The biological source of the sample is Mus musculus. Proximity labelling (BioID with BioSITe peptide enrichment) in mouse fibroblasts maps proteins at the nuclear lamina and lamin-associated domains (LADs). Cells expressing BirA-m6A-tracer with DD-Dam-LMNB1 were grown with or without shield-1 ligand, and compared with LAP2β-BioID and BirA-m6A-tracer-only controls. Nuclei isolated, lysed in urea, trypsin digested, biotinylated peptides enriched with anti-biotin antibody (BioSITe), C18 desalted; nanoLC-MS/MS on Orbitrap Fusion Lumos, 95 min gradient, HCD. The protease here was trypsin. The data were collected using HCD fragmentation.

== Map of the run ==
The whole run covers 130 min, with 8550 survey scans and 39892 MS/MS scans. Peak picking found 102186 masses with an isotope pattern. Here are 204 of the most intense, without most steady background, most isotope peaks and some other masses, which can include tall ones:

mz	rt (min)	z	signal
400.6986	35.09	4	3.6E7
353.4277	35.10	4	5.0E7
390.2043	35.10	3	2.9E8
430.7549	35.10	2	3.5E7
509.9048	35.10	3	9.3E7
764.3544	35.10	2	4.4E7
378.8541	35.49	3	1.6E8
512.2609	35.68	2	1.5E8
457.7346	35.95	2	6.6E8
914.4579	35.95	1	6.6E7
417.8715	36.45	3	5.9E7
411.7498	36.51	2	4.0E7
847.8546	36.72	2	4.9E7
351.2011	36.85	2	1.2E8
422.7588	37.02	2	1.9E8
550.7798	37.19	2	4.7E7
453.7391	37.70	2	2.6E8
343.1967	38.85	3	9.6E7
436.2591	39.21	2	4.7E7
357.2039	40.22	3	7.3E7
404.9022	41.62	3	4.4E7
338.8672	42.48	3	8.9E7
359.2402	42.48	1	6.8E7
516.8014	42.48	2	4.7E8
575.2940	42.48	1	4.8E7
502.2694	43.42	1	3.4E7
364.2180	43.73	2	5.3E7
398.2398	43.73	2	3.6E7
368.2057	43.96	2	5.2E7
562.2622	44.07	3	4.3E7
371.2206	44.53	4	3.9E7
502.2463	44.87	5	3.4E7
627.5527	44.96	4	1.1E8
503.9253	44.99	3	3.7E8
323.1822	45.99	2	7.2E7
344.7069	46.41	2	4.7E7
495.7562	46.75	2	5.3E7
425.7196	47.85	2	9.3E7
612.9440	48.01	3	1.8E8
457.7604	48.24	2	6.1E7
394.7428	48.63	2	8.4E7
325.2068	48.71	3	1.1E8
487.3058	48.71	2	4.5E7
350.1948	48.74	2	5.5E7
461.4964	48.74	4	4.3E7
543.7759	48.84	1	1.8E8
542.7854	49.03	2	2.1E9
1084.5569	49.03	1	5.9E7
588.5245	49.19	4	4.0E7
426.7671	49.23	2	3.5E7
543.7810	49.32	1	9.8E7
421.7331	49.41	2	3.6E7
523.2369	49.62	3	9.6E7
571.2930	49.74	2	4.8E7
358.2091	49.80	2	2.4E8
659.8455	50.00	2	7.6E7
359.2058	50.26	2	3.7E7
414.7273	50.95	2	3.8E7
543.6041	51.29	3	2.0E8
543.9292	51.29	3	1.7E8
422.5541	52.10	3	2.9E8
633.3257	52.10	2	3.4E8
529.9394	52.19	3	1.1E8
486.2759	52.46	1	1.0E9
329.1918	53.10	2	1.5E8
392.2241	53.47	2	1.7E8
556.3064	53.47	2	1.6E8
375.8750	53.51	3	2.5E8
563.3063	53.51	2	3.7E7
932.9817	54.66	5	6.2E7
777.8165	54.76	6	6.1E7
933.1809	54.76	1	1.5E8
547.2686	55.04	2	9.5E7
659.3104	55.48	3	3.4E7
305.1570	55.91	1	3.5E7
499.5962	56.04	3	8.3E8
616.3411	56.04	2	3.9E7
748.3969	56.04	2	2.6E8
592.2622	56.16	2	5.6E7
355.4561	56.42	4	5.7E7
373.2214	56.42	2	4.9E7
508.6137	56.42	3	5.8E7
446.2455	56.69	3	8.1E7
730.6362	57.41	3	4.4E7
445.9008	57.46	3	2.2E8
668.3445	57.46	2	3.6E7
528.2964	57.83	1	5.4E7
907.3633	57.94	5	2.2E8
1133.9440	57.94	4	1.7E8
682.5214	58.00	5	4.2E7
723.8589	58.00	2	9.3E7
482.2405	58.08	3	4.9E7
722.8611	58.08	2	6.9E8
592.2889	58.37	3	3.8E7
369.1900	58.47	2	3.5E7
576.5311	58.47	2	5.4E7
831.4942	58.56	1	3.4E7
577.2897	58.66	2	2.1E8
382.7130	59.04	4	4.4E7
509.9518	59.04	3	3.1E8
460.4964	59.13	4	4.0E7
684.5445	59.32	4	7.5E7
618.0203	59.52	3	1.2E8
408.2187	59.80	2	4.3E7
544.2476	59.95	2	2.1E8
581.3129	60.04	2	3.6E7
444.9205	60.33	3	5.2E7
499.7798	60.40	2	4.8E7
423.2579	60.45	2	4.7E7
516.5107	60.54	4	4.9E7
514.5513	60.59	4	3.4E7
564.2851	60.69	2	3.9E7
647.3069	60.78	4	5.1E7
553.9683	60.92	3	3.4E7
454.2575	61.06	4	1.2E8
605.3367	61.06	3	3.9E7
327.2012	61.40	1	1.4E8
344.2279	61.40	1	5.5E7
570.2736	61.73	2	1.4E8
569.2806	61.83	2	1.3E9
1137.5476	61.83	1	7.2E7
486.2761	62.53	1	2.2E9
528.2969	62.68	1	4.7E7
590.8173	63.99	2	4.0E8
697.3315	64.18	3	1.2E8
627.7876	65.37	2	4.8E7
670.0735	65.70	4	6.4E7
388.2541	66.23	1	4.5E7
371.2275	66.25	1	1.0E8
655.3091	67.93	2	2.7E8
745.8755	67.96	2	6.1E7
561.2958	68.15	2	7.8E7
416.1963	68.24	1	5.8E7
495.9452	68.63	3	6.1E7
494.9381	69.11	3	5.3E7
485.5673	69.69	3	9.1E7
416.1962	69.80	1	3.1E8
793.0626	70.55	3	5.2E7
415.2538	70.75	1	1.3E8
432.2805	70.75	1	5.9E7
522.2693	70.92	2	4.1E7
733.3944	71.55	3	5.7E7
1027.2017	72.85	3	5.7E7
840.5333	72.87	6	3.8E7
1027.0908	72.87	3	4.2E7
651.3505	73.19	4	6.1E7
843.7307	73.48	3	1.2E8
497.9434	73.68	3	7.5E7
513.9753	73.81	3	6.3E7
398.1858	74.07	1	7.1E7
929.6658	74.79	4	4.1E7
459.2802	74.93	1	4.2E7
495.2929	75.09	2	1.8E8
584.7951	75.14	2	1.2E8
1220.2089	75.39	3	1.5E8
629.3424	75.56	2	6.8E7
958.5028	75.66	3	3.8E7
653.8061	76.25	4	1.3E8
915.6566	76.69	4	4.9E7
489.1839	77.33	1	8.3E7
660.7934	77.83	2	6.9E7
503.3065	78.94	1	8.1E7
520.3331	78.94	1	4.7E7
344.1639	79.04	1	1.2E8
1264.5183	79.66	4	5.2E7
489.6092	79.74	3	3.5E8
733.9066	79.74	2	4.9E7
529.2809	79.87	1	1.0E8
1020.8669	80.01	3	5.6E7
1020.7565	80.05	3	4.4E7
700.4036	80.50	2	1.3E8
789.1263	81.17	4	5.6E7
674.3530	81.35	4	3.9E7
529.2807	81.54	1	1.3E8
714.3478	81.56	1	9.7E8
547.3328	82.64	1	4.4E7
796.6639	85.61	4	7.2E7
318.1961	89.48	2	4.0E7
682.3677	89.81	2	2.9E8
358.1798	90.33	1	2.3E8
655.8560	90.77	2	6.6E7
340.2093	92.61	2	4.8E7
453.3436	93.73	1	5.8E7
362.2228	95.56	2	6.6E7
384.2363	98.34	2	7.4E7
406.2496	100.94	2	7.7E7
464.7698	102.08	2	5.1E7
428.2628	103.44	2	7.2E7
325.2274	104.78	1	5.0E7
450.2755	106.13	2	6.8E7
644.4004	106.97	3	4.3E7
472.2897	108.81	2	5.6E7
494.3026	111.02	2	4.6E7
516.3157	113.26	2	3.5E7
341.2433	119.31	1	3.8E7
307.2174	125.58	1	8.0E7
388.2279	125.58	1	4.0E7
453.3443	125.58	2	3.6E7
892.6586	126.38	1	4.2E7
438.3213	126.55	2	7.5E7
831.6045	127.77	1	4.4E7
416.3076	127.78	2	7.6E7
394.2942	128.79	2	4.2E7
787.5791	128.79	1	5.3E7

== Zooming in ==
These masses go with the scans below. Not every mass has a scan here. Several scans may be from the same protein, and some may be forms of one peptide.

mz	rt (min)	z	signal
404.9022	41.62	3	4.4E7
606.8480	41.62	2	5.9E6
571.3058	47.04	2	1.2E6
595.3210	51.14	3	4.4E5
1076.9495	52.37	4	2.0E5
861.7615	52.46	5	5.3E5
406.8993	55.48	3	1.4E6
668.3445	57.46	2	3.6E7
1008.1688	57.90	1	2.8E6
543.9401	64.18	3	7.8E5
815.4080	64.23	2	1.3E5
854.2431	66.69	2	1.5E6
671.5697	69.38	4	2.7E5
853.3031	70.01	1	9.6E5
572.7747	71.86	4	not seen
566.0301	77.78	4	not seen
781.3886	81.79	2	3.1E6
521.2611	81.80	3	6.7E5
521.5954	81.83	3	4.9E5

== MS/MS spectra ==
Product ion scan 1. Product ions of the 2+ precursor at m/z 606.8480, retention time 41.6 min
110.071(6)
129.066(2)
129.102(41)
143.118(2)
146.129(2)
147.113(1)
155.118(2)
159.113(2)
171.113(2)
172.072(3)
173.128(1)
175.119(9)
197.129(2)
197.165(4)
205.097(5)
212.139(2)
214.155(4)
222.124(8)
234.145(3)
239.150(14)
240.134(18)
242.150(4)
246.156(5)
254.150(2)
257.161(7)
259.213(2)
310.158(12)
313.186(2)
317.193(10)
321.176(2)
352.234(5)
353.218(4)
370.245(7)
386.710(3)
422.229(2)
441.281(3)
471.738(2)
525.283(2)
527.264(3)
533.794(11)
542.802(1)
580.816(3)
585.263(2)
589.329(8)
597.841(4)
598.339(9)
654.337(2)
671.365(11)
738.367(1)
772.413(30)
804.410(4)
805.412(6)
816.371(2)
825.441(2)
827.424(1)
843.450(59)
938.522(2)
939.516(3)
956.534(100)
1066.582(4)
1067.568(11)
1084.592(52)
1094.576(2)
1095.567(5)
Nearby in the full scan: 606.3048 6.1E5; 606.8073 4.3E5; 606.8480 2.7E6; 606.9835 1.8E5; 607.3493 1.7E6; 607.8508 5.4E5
Peak annotations: y1 +R = 175.119, y2 +A = 246.156, y3 +A = 317.193, y4 +K(bio) = 671.365, y5 +T = 772.413, y5 2+ = 386.710, y6 +A = 843.450, y6 2+ = 422.229, y7 +L = 956.534, y8 +Q = 1084.592, y8 2+ = 542.802, b2 +KQ = 257.161, b3 +L = 370.245, b4 +A = 441.281, y4-NH3 = 654.337, y6-H2O = 825.441, y7-H2O = 938.522, y8-H2O = 1066.582, y8-NH3 = 1067.568, y8-H2O 2+ = 533.794, b2-H2O = 239.150, b2-NH3 = 240.134, b3-H2O = 352.234, b3-NH3 = 353.218, b4-H2O 2+ = 212.139, precursor-H2O 2+ = 597.841, precursor-NH3 2+ = 598.339, internal QL-CO = 214.155, internal QL = 242.150, internal QLA = 313.186, internal ATK(bio) = 527.264
Hits:
  KQLATK(bio)AAR (prob. 0.90)
Source protein: Histone H3.2 (H3c2, P84228) (or a close relative)

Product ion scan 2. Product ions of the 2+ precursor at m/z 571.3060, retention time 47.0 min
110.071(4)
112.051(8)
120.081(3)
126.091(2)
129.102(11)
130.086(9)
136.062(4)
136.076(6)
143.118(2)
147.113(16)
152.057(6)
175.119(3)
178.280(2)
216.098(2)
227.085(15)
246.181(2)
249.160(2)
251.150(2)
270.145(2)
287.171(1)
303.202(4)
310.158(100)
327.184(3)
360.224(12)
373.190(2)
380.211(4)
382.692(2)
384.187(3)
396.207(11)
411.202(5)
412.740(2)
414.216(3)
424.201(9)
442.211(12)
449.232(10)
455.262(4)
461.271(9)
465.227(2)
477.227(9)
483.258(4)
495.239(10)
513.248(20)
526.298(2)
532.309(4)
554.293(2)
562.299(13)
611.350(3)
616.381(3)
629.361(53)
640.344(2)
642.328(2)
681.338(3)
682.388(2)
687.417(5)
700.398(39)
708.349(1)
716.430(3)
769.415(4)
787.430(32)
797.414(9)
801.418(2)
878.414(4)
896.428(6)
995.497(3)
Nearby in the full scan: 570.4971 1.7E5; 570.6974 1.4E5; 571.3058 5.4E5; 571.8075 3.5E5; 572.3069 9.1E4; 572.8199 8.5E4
Peak annotations: y1 +K = 147.113, y2 +V = 246.181, y3 +G = 303.202, y4 +G = 360.224, y5 +T = 461.271, y6 +A = 532.309, y7 +P = 629.361, y8 +A = 700.398, y9 +S = 787.430, b2 +K(bio)S = 442.211, b3 +A = 513.248, b5 +PA = 681.338, b8 +TGG = 896.428, b9 +V = 995.497, y1-H2O = 129.102, y1-NH3 = 130.086, y7-H2O = 611.350, y8-H2O = 682.388, y9-H2O = 769.415, b2-H2O = 424.201, b3-H2O = 495.239, b6-H2O 2+ = 382.692, b7-H2O 2+ = 411.202, b8-H2O = 878.414, a1 = 327.184, a2 = 414.216, precursor-H2O 2+ = 562.299, internal TGG = 216.098, internal PAT = 270.145, internal PATGG = 384.187, internal PATGGV = 483.258
Hits:
  K(bio)SAPATGGVK (prob. 0.90)
Source protein: Histone H3.2 (H3c2, P84228) (or a close relative)

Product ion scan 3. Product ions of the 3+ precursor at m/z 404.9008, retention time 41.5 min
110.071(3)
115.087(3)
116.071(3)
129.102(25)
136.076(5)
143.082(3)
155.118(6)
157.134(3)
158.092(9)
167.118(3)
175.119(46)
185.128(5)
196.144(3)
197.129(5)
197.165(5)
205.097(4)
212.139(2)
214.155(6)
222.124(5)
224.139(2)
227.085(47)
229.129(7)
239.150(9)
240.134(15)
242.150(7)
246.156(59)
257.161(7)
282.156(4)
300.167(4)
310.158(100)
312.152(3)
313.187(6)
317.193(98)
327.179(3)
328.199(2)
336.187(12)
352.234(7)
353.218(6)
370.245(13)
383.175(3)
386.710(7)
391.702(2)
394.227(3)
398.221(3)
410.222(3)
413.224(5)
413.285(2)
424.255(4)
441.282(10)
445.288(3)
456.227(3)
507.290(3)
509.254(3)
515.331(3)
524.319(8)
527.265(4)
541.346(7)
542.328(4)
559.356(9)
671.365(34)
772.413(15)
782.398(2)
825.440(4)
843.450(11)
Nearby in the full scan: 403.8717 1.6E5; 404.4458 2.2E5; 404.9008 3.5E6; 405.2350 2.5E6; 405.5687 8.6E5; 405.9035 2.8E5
The same neutral mass as scan 1, at another charge and at about the same time. Shared peaks include scan 1's b4, y1, y2, y3, y4, y5, y5 2+ and y6.
Peak annotations: y1 +R = 175.119, y2 +A = 246.156, y3 +A = 317.193, y4 +K(bio) = 671.365, y4 2+ = 336.187, y5 +T = 772.413, y5 2+ = 386.710, y6 +A = 843.450, b2 +KQ = 257.161, b3 +L = 370.245, b4 +A = 441.282, b5 +T = 542.328, y1-NH3 = 158.092, y2-NH3 = 229.129, y3-NH3 = 300.167, y6-H2O = 825.440, y6-H2O 2+ = 413.224, b2-H2O = 239.150, b2-NH3 = 240.134, b3-H2O = 352.234, b3-NH3 = 353.218, b4-NH3 = 424.255, b4-H2O 2+ = 212.139, b5-H2O = 524.319, a4 = 413.285, internal AA-CO = 115.087, internal AA = 143.082, internal LA-CO = 157.134, internal LA = 185.128, internal QL-CO = 214.155, internal QL = 242.150, internal QLA = 313.187, internal TK(bio) = 456.227, internal ATK(bio)-H2O = 509.254, internal ATK(bio) = 527.265
Hits:
  KQLATK(bio)AAR (prob. 0.90)
Source protein: Histone H3.2 (H3c2, P84228) (or a close relative)

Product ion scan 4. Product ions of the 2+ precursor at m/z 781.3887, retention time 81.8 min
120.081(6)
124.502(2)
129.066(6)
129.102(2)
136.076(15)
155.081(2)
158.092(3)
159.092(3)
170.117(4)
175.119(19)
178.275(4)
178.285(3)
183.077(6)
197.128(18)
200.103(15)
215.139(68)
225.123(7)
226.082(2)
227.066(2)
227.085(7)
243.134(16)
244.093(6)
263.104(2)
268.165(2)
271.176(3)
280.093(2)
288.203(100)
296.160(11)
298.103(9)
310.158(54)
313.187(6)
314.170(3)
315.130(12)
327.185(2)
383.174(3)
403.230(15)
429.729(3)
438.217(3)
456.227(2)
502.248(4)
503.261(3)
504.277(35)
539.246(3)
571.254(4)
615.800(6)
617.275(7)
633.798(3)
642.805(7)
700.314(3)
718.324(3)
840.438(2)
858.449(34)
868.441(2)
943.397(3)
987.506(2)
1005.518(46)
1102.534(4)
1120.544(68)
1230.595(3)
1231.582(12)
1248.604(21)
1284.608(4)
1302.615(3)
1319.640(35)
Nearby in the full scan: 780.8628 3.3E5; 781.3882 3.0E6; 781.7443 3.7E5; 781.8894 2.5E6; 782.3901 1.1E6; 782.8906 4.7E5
Peak annotations: y1 +R = 175.119, y2 +L = 288.203, y3 +D = 403.230, y4 +T = 504.277, y5 +K(bio) = 858.449, y5 2+ = 429.729, y6 +F = 1005.518, y6 2+ = 503.261, y7 +D = 1120.544, y8 +Q = 1248.604, y9 +A = 1319.640, b2 +EI = 243.134, b3 +A = 314.170, y1-NH3 = 158.092, y2-NH3 = 271.176, y5-H2O = 840.438, y6-H2O = 987.506, y7-H2O = 1102.534, y8-H2O = 1230.595, y8-NH3 = 1231.582, y8-H2O 2+ = 615.800, y9-NH3 = 1302.615, b2-H2O = 225.123, b3-H2O = 296.160, b5-H2O = 539.246, a2 = 215.139, internal AQ = 200.103, internal QD = 244.093, internal DF = 263.104, internal IAQ = 313.187, internal AQD = 315.130, internal K(bio)T-H2O = 438.217, internal K(bio)T = 456.227, internal FK(bio) = 502.248, internal K(bio)TD = 571.254, internal DFK(bio) = 617.275, internal DFK(bio)T = 718.324, imm(F) = 120.081
Hits:
  EIAQDFK(bio)TDLR (prob. 0.90)
Source protein: Histone H3.2 (H3c2, P84228) (or a close relative)

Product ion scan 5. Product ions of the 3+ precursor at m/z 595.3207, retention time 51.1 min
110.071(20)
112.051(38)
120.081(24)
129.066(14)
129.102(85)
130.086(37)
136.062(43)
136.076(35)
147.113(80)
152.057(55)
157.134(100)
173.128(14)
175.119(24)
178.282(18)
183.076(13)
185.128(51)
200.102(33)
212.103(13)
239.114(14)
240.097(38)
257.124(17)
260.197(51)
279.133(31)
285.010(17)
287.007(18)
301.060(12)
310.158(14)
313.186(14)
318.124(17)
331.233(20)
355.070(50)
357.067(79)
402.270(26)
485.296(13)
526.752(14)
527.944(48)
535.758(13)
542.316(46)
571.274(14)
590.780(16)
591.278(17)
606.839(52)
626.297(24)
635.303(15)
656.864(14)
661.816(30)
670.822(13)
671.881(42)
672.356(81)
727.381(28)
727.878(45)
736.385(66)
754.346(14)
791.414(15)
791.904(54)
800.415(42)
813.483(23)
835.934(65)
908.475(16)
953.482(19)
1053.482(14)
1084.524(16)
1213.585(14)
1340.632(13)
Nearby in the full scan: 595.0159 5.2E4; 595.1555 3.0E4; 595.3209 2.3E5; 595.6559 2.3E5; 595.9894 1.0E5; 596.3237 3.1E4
Peak annotations: y1 +K = 147.113, y2 +L = 260.197, y3 +A = 331.233, y4 +A = 402.270, y8 = 813.483, y9 2+ +R = 485.296, y10 2+ +N = 542.316, y11 2+ +E = 606.839, y12 2+ +M = 672.356, y13 2+ +Q = 736.385, y14 2+ +Q = 800.415, y15 2+ +A = 835.934, b2 +LA = 185.128, b3 +Q = 313.186, y1-H2O = 129.102, y1-NH3 = 130.086, y13-H2O 2+ = 727.381, y13-NH3 2+ = 727.878, y14-H2O 2+ = 791.414, y14-NH3 2+ = 791.904, a2 = 157.134, internal AQ = 200.102, internal QQ = 257.124
Hits:
  LAQQMENRPSVQAALK (prob. 0.99)
Source protein: Chromatin target of PRMT1 protein (Chtop, Q9CY57)

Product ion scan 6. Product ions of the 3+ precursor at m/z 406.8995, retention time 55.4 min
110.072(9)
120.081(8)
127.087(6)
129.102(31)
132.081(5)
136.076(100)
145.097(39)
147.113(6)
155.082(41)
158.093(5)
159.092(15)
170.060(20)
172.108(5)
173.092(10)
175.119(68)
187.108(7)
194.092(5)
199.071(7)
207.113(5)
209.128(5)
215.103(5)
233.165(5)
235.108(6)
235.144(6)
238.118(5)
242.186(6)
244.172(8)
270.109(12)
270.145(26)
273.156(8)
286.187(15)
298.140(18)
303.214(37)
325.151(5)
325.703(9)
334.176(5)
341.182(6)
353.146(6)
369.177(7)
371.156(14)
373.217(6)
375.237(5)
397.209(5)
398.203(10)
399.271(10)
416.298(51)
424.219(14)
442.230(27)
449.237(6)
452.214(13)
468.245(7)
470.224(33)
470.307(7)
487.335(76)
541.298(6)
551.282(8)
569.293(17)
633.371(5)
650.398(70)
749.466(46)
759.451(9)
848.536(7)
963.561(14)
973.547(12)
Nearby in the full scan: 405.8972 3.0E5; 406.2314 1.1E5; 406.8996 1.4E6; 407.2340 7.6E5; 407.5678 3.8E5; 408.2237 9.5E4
Peak annotations: y1 +R = 175.119, b4 = 487.335, b9 = 973.547, y1-NH3 = 158.093, a2 = 233.165, imm(F) = 120.081
Hits:
  LFLLINSGDAR (prob. 0.45)
Source protein: Contactin-associated protein-like 4 (Cntnap4, Q99P47), if the peptide is right

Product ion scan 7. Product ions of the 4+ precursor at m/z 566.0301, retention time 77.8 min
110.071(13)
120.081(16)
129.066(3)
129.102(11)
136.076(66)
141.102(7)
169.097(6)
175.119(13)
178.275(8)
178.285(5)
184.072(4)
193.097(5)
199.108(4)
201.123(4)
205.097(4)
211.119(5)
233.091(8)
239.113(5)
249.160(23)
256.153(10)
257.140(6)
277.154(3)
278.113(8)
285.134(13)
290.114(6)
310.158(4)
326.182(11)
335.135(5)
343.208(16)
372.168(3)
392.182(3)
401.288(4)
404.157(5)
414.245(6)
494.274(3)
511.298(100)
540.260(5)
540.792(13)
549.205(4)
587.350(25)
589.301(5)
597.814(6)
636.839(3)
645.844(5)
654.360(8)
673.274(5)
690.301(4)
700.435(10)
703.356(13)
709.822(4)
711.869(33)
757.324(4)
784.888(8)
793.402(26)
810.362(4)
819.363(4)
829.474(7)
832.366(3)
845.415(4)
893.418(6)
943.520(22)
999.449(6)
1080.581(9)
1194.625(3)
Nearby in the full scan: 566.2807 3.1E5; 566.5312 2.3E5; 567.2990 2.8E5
Peak annotations: y1 +R = 175.119, y3 +PA = 343.208, y4 +A = 414.245, y5 +P = 511.298, y5 2+ = 256.153, b2 +HF = 285.134, b3 +S = 372.168, b5 +WD = 673.274, b13 2+ = 819.363, y3-NH3 = 326.182, y5-NH3 = 494.274, b6-H2O 2+ = 392.182, b11-H2O 2+ = 709.822, b13-H2O 2+ = 810.362, a2 = 257.140, internal PA-CO = 141.102, internal PA = 169.097, internal SL = 201.123, imm(H) = 110.071, imm(F) = 120.081, imm(Y) = 136.076
Hits:
  HFSWDKYLEETNSLPAPAR (prob. 0.90)
Source protein: Lethal(3)malignant brain tumor-like protein 3 (L3mbtl3, Q8BLB7)
Likely co-fragmented peptide: LYDLNHNEIGELIR [z=3] - b2 = 277.154, y3 = 401.288, y5 = 587.350, y6 = 700.435, y7 = 829.474, y8 = 943.520, b8 = 999.449, y9 = 1080.581, y10 = 1194.625

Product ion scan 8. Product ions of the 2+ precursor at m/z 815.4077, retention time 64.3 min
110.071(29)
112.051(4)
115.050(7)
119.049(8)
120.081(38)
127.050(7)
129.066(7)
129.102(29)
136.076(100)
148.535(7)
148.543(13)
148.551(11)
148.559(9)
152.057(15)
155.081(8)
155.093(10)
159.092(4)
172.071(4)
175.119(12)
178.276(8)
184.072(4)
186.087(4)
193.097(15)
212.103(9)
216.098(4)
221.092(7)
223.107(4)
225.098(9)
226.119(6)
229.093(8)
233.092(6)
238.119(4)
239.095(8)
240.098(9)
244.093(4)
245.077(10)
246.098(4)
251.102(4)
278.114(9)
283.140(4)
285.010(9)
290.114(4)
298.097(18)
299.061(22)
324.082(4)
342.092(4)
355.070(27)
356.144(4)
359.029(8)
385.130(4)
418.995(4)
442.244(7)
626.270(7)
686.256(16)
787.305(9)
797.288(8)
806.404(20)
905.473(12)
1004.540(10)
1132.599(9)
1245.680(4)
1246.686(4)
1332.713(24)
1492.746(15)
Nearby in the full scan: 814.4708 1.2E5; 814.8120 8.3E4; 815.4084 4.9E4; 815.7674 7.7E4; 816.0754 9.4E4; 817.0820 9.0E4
Peak annotations: y1 +R = 175.119, y6 = 806.404, y7 +V = 905.473, y8 +V = 1004.540, y9 +Q = 1132.599, y10 +L = 1245.680, y11 +S = 1332.713, y12 +C(cam) = 1492.746, b2 +HC(cam) = 298.097, b3 +S = 385.130, b5 +LQ = 626.270, internal PEE = 356.144, imm(H) = 110.071, imm(Y) = 136.076, y10 isotope = 1246.686
Hits:
  HC(cam)SLQVVPEEIYR (prob. 0.99)
Source protein: Protein scribble homolog (Scrib, Q80U72)

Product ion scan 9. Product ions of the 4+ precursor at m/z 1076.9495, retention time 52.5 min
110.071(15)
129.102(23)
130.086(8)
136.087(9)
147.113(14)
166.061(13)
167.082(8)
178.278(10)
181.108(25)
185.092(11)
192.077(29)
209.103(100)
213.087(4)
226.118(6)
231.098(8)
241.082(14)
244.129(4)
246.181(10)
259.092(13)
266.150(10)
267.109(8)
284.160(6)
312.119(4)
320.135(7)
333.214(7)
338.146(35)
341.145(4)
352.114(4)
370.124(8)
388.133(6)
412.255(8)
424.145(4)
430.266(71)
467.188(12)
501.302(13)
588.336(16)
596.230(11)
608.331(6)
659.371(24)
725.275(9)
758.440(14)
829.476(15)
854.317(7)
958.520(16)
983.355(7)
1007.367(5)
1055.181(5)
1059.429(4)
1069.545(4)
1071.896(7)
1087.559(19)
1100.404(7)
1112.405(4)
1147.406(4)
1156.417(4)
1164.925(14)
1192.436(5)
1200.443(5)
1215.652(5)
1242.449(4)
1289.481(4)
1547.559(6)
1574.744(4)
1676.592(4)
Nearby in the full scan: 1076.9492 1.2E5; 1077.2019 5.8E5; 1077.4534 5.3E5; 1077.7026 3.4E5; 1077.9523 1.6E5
Peak annotations: y1 +K = 147.113, y2 +V = 246.181, y3 +S = 333.214, y4 +P = 430.266, y5 +A = 501.302, y6 +S = 588.336, y7 +A = 659.371, y8 +V = 758.440, y9 +A = 829.476, y10 +E = 958.520, y11 +E = 1087.559, y12 +K = 1215.652, y12 2+ = 608.331, y15 +EDD = 1574.744, b2 +AH = 209.103, b3 +E = 338.146, b4 +E = 467.188, b5 +E = 596.230, b6 +E = 725.275, b7 +E = 854.317, b8 +E = 983.355, b9 +E = 1112.405, b16 2+ = 1007.367, b17 2+ +E = 1071.896, b18 2+ +G = 1100.404, b19 2+ +E = 1164.925, b20 2+ +A = 1200.443, y1-H2O = 129.102, y1-NH3 = 130.086, y4-H2O = 412.255, y11-H2O = 1069.545, b3-H2O = 320.135, b19-NH3 2+ = 1156.417, b21-NH3 2+ = 1242.449, a2 = 181.108, internal PS-H2O = 167.082, internal PS = 185.092, internal TE-H2O = 213.087, internal TE = 231.098, internal EE-H2O = 241.082, internal DK = 244.129, internal EE = 259.092, internal PSV-H2O = 266.150, internal HE = 267.109, internal PSV = 284.160, internal EEE-H2O = 370.124, internal EEE = 388.133, imm(H) = 110.071
Hits:
  AHEEEEEEEEENRDEEEGEATTEEDDKEEAVASAPSVK (prob. 0.99)
Source protein: Protein scribble homolog (Scrib, Q80U72)

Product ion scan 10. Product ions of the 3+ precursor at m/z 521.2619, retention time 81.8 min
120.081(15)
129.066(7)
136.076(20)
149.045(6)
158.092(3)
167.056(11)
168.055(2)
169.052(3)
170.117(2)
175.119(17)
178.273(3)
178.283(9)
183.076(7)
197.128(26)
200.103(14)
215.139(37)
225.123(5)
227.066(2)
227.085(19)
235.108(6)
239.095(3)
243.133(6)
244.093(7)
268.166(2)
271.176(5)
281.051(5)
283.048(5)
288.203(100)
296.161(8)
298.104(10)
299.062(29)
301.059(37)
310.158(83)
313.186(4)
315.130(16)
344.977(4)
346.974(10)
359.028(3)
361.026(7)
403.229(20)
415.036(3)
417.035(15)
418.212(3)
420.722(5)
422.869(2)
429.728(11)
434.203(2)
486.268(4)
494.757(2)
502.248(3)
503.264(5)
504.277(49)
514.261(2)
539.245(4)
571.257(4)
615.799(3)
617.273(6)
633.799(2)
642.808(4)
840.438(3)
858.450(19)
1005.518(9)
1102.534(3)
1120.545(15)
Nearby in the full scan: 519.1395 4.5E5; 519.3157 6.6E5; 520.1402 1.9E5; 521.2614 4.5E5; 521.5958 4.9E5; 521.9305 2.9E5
Same neutral mass as scan 4, in a different charge state and at about the same time. The peaks in common include that scan's y2, y3, y4, y5, y5 2+, y6, y6 2+ and y7.
Peak annotations: y1 +R = 175.119, y2 +L = 288.203, y3 +D = 403.229, y4 +T = 504.277, y5 +K(bio) = 858.450, y5 2+ = 429.728, y6 +F = 1005.518, y6 2+ = 503.264, y7 +D = 1120.545, b2 +EI = 243.133, y1-NH3 = 158.092, y2-NH3 = 271.176, y4-H2O = 486.268, y5-H2O = 840.438, y5-H2O 2+ = 420.722, y7-H2O = 1102.534, y8-H2O 2+ = 615.799, b2-H2O = 225.123, b3-H2O = 296.161, b5-H2O = 539.245, a2 = 215.139, internal AQ = 200.103, internal QD = 244.093, internal IAQ = 313.186, internal AQD = 315.130, internal FK(bio) = 502.248, internal K(bio)TD = 571.257, internal DFK(bio) = 617.273, imm(F) = 120.081
Hits:
  EIAQDFK(bio)TDLR (prob. 0.90)
Source protein: Histone H3.2 (H3c2, P84228) (or a close relative)

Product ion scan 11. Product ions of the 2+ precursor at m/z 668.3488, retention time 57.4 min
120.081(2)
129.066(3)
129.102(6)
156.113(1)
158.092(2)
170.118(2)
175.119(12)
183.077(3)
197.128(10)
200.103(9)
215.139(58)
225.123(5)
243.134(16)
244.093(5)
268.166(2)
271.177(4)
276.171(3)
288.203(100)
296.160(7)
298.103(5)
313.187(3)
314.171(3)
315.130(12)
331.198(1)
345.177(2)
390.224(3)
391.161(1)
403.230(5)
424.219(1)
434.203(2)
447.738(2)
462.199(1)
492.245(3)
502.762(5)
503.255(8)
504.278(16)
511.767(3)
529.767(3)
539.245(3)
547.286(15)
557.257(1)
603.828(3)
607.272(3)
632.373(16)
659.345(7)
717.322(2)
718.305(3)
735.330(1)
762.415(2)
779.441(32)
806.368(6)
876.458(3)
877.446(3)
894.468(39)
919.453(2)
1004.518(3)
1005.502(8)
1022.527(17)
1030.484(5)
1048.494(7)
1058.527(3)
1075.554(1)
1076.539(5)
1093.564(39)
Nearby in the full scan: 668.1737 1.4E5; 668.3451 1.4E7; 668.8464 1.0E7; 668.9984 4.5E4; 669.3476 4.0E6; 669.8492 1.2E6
Against scan 4, this peptide measures about 226.08 Da lighter. The peaks in common include that scan's b2, b3, y1, y2, y3 and y4. Shifted by that mass, divided by the ion's charge: scan 4's y5 to 632.373, y6 to 779.441, y6 2+ to 390.224, y7 to 894.468, y8 to 1022.527.
Peak annotations: y1 +R = 175.119, y2 +L = 288.203, y3 +D = 403.230, y4 +T = 504.278, y5 +K = 632.373, y6 +F = 779.441, y6 2+ = 390.224, y7 +D = 894.468, y7 2+ = 447.738, y8 +Q = 1022.527, y8 2+ = 511.767, y9 +A = 1093.564, y9 2+ = 547.286, y10 2+ +I = 603.828, b2 +EI = 243.134, b3 +A = 314.171, b5 +QD = 557.257, b9 = 1048.494, y1-NH3 = 158.092, y2-NH3 = 271.177, y6-NH3 = 762.415, y7-H2O = 876.458, y7-NH3 = 877.446, y8-H2O = 1004.518, y8-NH3 = 1005.502, y8-H2O 2+ = 502.762, y8-NH3 2+ = 503.255, y9-H2O = 1075.554, y9-NH3 = 1076.539, b2-H2O = 225.123, b3-H2O = 296.160, b4-H2O = 424.219, b5-H2O = 539.245, b9-H2O = 1030.484, a2 = 215.139, precursor-H2O 2+ = 659.345, internal AQ = 200.103, internal QD = 244.093, internal FK = 276.171, internal IAQ = 313.187, internal AQD = 315.130, internal KTD = 345.177, internal QDF = 391.161, internal AQDF = 462.199, internal DFKT = 492.245, imm(F) = 120.081
Hits:
  EIAQDFKTDLR (prob. 0.99)
Source protein: Histone H3.2 (H3c2, P84228) (or a close relative)

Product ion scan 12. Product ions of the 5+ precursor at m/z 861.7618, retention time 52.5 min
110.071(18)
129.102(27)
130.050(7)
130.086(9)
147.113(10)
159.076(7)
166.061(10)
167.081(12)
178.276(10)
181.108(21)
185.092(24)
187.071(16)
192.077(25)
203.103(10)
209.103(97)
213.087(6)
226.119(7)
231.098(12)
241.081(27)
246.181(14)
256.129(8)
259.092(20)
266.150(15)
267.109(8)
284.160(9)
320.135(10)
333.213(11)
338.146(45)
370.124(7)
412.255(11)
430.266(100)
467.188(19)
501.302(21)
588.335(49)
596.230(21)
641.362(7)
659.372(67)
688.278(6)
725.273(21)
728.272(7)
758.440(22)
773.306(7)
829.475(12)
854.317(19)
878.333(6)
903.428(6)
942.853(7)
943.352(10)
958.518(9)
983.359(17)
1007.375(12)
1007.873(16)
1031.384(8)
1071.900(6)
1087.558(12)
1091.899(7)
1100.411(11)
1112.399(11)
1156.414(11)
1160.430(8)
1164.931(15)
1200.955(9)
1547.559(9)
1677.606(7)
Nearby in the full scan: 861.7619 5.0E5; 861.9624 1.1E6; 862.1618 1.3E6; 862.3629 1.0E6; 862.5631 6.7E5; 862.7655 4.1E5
The same neutral mass as scan 9, in a different charge state and at about the same time. The peaks in common include that scan's y4, y5, y6, y7, y8, y9, y10 and y11.
Peak annotations: y1 +K = 147.113, y2 +V = 246.181, y3 +S = 333.213, y4 +P = 430.266, y5 +A = 501.302, y6 +S = 588.335, y7 +A = 659.372, y8 +V = 758.440, y9 +A = 829.475, y10 +E = 958.518, y11 +E = 1087.558, b2 +AH = 209.103, b3 +E = 338.146, b4 +E = 467.188, b5 +E = 596.230, b6 +E = 725.273, b7 +E = 854.317, b8 +E = 983.359, b9 +E = 1112.399, b14 2+ = 878.333, b15 2+ +E = 942.853, b16 2+ +E = 1007.375, b17 2+ +E = 1071.900, b18 2+ +G = 1100.411, b19 2+ +E = 1164.931, y1-H2O = 129.102, y1-NH3 = 130.086, y4-H2O = 412.255, y7-H2O = 641.362, b3-H2O = 320.135, b18-NH3 2+ = 1091.899, b19-NH3 2+ = 1156.414, a2 = 181.108, internal AS = 159.076, internal PS-H2O = 167.081, internal PS = 185.092, internal EG = 187.071, internal TT = 203.103, internal TE-H2O = 213.087, internal TE = 231.098, internal EE-H2O = 241.081, internal SAP = 256.129, internal EE = 259.092, internal PSV-H2O = 266.150, internal HE = 267.109, internal PSV = 284.160, imm(H) = 110.071, b15 2+ isotope = 943.352, b16 2+ isotope = 1007.873
Hits:
  AHEEEEEEEEENRDEEEGEATTEEDDKEEAVASAPSVK (prob. 0.99)
Source protein: Protein scribble homolog (Scrib, Q80U72)

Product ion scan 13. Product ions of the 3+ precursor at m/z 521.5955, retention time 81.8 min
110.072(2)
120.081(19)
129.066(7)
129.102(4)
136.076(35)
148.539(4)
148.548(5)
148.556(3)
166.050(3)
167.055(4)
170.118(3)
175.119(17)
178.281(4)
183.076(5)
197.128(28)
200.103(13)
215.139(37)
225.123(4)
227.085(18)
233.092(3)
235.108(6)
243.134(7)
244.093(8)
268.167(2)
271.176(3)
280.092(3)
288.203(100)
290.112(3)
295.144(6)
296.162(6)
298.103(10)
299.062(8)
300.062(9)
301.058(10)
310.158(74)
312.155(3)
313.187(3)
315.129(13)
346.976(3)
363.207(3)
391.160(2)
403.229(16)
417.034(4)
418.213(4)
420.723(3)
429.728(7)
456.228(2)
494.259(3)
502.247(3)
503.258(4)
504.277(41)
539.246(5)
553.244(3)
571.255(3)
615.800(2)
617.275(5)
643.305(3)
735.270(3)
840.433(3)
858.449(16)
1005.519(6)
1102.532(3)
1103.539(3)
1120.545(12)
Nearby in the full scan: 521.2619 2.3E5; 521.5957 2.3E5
Peak annotations: y1 +R = 175.119, y2 +L = 288.203, y3 +D = 403.229, y4 +T = 504.277, y5 +K(bio) = 858.449, y5 2+ = 429.728, y6 +F = 1005.519, y6 2+ = 503.258, y7 +D = 1120.545, b2 +EI = 243.134, y2-NH3 = 271.176, y5-H2O = 840.433, y5-H2O 2+ = 420.723, y6-H2O 2+ = 494.259, y7-H2O = 1102.532, y8-H2O 2+ = 615.800, b2-H2O = 225.123, b3-H2O = 296.162, b5-H2O = 539.246, a2 = 215.139, internal AQ = 200.103, internal QD = 244.093, internal IAQ = 313.187, internal AQD = 315.129, internal QDF = 391.160, internal K(bio)T = 456.228, internal FK(bio) = 502.247, internal K(bio)TD-H2O = 553.244, internal K(bio)TD = 571.255, internal DFK(bio) = 617.275, imm(F) = 120.081, y7-H2O isotope = 1103.539
Hits:
  EIAQDFK(bio)TDLR via the M+1 peak (prob. 0.90)
Source protein: Histone H3.2 (H3c2, P84228) (or a close relative)

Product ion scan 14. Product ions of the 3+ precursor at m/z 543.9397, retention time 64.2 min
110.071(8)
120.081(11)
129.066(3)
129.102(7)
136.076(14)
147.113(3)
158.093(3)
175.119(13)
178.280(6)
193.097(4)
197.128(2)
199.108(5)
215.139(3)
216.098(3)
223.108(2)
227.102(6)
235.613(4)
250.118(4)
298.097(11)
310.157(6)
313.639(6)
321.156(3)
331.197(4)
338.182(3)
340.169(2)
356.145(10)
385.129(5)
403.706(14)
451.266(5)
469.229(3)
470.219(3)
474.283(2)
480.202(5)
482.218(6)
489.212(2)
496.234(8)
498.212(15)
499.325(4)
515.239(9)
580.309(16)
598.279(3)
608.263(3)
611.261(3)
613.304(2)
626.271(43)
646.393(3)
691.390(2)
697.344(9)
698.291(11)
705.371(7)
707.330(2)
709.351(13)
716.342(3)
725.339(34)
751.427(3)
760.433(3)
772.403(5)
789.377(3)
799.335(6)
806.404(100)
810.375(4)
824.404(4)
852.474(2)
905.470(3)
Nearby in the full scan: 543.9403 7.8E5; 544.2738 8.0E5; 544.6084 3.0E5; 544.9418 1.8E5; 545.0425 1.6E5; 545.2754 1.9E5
Same neutral mass as scan 8, in a different charge state and at about the same time. The peaks in common include scan 8's b2, b3, b5, y1, y6 and y7.
Peak annotations: y1 +R = 175.119, y2 +Y = 338.182, y3 +I = 451.266, y4 +E = 580.309, y5 +E = 709.351, y6 +P = 806.404, y6 2+ = 403.706, y7 +V = 905.470, b2 +HC(cam) = 298.097, b3 +S = 385.129, b4 +L = 498.212, b5 +Q = 626.271, b5 2+ = 313.639, b6 +V = 725.339, b7 +V = 824.404, y1-NH3 = 158.093, y2-NH3 = 321.156, y6-NH3 = 789.377, b4-H2O = 480.202, b5-H2O = 608.263, b6-H2O = 707.330, a4 = 470.219, a5 = 598.279, a6 = 697.344, internal VP = 197.128, internal PE-CO = 199.108, internal PE = 227.102, internal PEE = 356.145, internal PEEI = 469.229, internal C(cam)SLQ = 489.212, imm(H) = 110.071, imm(Y) = 136.076
Hits:
  HC(cam)SLQVVPEEIYR (prob. 0.99)
Source protein: Protein scribble homolog (Scrib, Q80U72)

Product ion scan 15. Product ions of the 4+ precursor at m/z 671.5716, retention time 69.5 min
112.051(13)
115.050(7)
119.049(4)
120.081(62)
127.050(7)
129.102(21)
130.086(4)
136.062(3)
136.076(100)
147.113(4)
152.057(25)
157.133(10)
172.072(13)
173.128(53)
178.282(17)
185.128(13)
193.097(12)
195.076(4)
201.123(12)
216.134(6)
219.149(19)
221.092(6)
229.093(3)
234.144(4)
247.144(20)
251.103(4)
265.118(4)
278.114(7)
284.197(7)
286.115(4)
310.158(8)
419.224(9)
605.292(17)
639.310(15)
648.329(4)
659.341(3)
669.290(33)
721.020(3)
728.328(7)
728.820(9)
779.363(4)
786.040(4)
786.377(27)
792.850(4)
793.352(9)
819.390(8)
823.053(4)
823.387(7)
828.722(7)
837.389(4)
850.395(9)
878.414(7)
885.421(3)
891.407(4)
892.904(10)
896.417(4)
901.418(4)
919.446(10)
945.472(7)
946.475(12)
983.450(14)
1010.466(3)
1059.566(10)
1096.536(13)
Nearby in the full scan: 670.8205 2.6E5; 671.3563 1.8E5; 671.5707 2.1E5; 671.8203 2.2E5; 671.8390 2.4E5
Peak annotations: y1 +K = 147.113, y2 +S = 234.144, y4 +GQ = 419.224, y6 +GY = 639.310, y7 +F = 786.377, b2 +SI = 201.123, b15 2+ = 892.904, y1-H2O = 129.102, y1-NH3 = 130.086, y2-H2O = 216.134, a2 = 173.128, internal GN = 172.072, internal GY-CO = 193.097, internal GY = 221.092, internal GYG = 278.114, imm(F) = 120.081, imm(Y) = 136.076
Hits:
  SIEYC(cam)DVDHRLPGNQIFGYGQSK (prob. 0.90)
Source protein: RNA binding motif protein 6 (Rbm6, S4R1W5)

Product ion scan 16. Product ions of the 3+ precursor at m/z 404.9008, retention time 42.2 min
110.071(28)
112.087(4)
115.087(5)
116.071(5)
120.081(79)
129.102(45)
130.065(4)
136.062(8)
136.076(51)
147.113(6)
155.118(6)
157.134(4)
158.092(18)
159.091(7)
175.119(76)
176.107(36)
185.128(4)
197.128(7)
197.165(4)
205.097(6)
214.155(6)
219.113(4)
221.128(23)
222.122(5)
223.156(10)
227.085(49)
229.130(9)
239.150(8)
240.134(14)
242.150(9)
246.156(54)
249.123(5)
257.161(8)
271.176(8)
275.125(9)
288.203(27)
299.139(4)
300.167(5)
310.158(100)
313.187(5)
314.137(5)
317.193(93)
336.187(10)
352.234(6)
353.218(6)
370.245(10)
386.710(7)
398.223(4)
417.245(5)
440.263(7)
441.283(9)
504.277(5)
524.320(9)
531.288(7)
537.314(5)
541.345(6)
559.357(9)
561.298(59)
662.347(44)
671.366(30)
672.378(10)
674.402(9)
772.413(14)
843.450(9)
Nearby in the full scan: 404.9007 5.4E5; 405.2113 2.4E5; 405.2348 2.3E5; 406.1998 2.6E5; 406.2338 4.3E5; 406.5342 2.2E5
The same precursor as scan 3. Shared peaks include scan 3's y1, y2, y3, y4, y4 2+, y5, y5 2+ and y6.
Peak annotations: y1 +R = 175.119, y2 +A = 246.156, y3 +A = 317.193, y4 +K(bio) = 671.366, y4 2+ = 336.187, y5 +T = 772.413, y5 2+ = 386.710, y6 +A = 843.450, b2 +KQ = 257.161, b3 +L = 370.245, b4 +A = 441.283, y1-NH3 = 158.092, y2-NH3 = 229.130, y3-NH3 = 300.167, b2-H2O = 239.150, b2-NH3 = 240.134, b2-H2O 2+ = 120.081, b3-H2O = 352.234, b3-NH3 = 353.218, b5-H2O = 524.320, internal LA-CO = 157.134, internal LA = 185.128, internal QL-CO = 214.155, internal QL = 242.150, internal QLA = 313.187, imm(R-NH3) = 112.087
Hits:
  KQLATK(bio)AAR (prob. 0.90)
Source protein: Histone H3.2 (H3c2, P84228) (or a close relative)

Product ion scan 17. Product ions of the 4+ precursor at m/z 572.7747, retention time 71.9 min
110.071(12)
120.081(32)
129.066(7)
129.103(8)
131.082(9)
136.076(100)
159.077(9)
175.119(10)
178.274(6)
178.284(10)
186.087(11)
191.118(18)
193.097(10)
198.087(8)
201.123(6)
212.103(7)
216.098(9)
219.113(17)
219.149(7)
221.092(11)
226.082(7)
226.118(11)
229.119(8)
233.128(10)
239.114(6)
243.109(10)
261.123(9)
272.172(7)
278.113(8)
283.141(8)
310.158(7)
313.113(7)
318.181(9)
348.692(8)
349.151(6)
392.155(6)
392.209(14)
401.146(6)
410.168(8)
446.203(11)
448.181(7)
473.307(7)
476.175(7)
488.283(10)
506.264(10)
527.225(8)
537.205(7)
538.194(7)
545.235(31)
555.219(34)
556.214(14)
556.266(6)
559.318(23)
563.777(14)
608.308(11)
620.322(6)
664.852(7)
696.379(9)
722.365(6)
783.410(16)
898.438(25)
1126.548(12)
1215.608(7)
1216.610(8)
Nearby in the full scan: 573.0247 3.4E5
Peak annotations: y1 +R = 175.119, y4 +EAL = 488.283, y5 +A = 559.318, y6 +H = 696.379, y6 2+ = 348.692, y7 +S = 783.410, y7 2+ = 392.209, y8 +D = 898.438, y9 2+ +L = 506.264, y10 +D = 1126.548, y10 2+ = 563.777, y11 2+ +I = 620.322, y13 2+ +GF = 722.365, b2 +TG = 159.077, a2 = 131.082, internal YG-CO = 193.097, internal ID-CO = 201.123, internal YG = 221.092, internal ID = 229.119, internal HT = 239.114, internal GFI = 318.181, imm(H) = 110.071, imm(F) = 120.081, imm(Y) = 136.076
Hits:
  TGPMGHTYGFIDLDSHAEALR (prob. 0.99)
Source protein: RNA binding motif protein 6 (Rbm6, S4R1W5)

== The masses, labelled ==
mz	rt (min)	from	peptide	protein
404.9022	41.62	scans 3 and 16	KQLATK(bio)AAR	H3c2 (or a close relative)
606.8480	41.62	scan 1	KQLATK(bio)AAR	H3c2 (or a close relative)
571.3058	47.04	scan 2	K(bio)SAPATGGVK	H3c2 (or a close relative)
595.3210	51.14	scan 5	LAQQMENRPSVQAALK	Chtop
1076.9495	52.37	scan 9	AHEEEEEEEEENRDEEEGEATTEEDDKEEAVASAPSVK	Scrib
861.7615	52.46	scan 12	AHEEEEEEEEENRDEEEGEATTEEDDKEEAVASAPSVK	Scrib
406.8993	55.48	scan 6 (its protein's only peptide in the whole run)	LFLLINSGDAR (only a guess)	Cntnap4, if the peptide is right (rests on one peptide)
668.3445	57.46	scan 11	EIAQDFKTDLR	H3c2 (or a close relative)
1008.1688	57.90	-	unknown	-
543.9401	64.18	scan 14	HC(cam)SLQVVPEEIYR	Scrib
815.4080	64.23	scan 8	HC(cam)SLQVVPEEIYR	Scrib
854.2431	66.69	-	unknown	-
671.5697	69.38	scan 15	SIEYC(cam)DVDHRLPGNQIFGYGQSK	Rbm6
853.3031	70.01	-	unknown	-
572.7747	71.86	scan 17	TGPMGHTYGFIDLDSHAEALR	Rbm6
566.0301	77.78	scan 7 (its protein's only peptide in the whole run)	HFSWDKYLEETNSLPAPAR	L3mbtl3 (rests on one peptide)
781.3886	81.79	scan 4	EIAQDFK(bio)TDLR	H3c2 (or a close relative)
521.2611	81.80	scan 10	EIAQDFK(bio)TDLR	H3c2 (or a close relative)
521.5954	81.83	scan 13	EIAQDFK(bio)TDLR via the M+1 peak	H3c2 (or a close relative)

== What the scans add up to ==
- Scans 1, 2, 3, 4, 10, 11, 13 and 16: 3 peptides of Histone H3.2 (H3c2, P84228). These scans cover residues 19-37 and 74-84 of its 136 residues. Each could also come from a close relative.
- Scans 8, 9, 12 and 14: 2 peptides of Protein scribble homolog (Scrib, Q80U72). These scans cover residues 21-33 and 654-691 of its 1665 residues.
- Scans 15 and 17: 2 peptides of RNA binding motif protein 6 (Rbm6, S4R1W5). These scans cover residues 403-425 and 691-711 of its 1118 residues.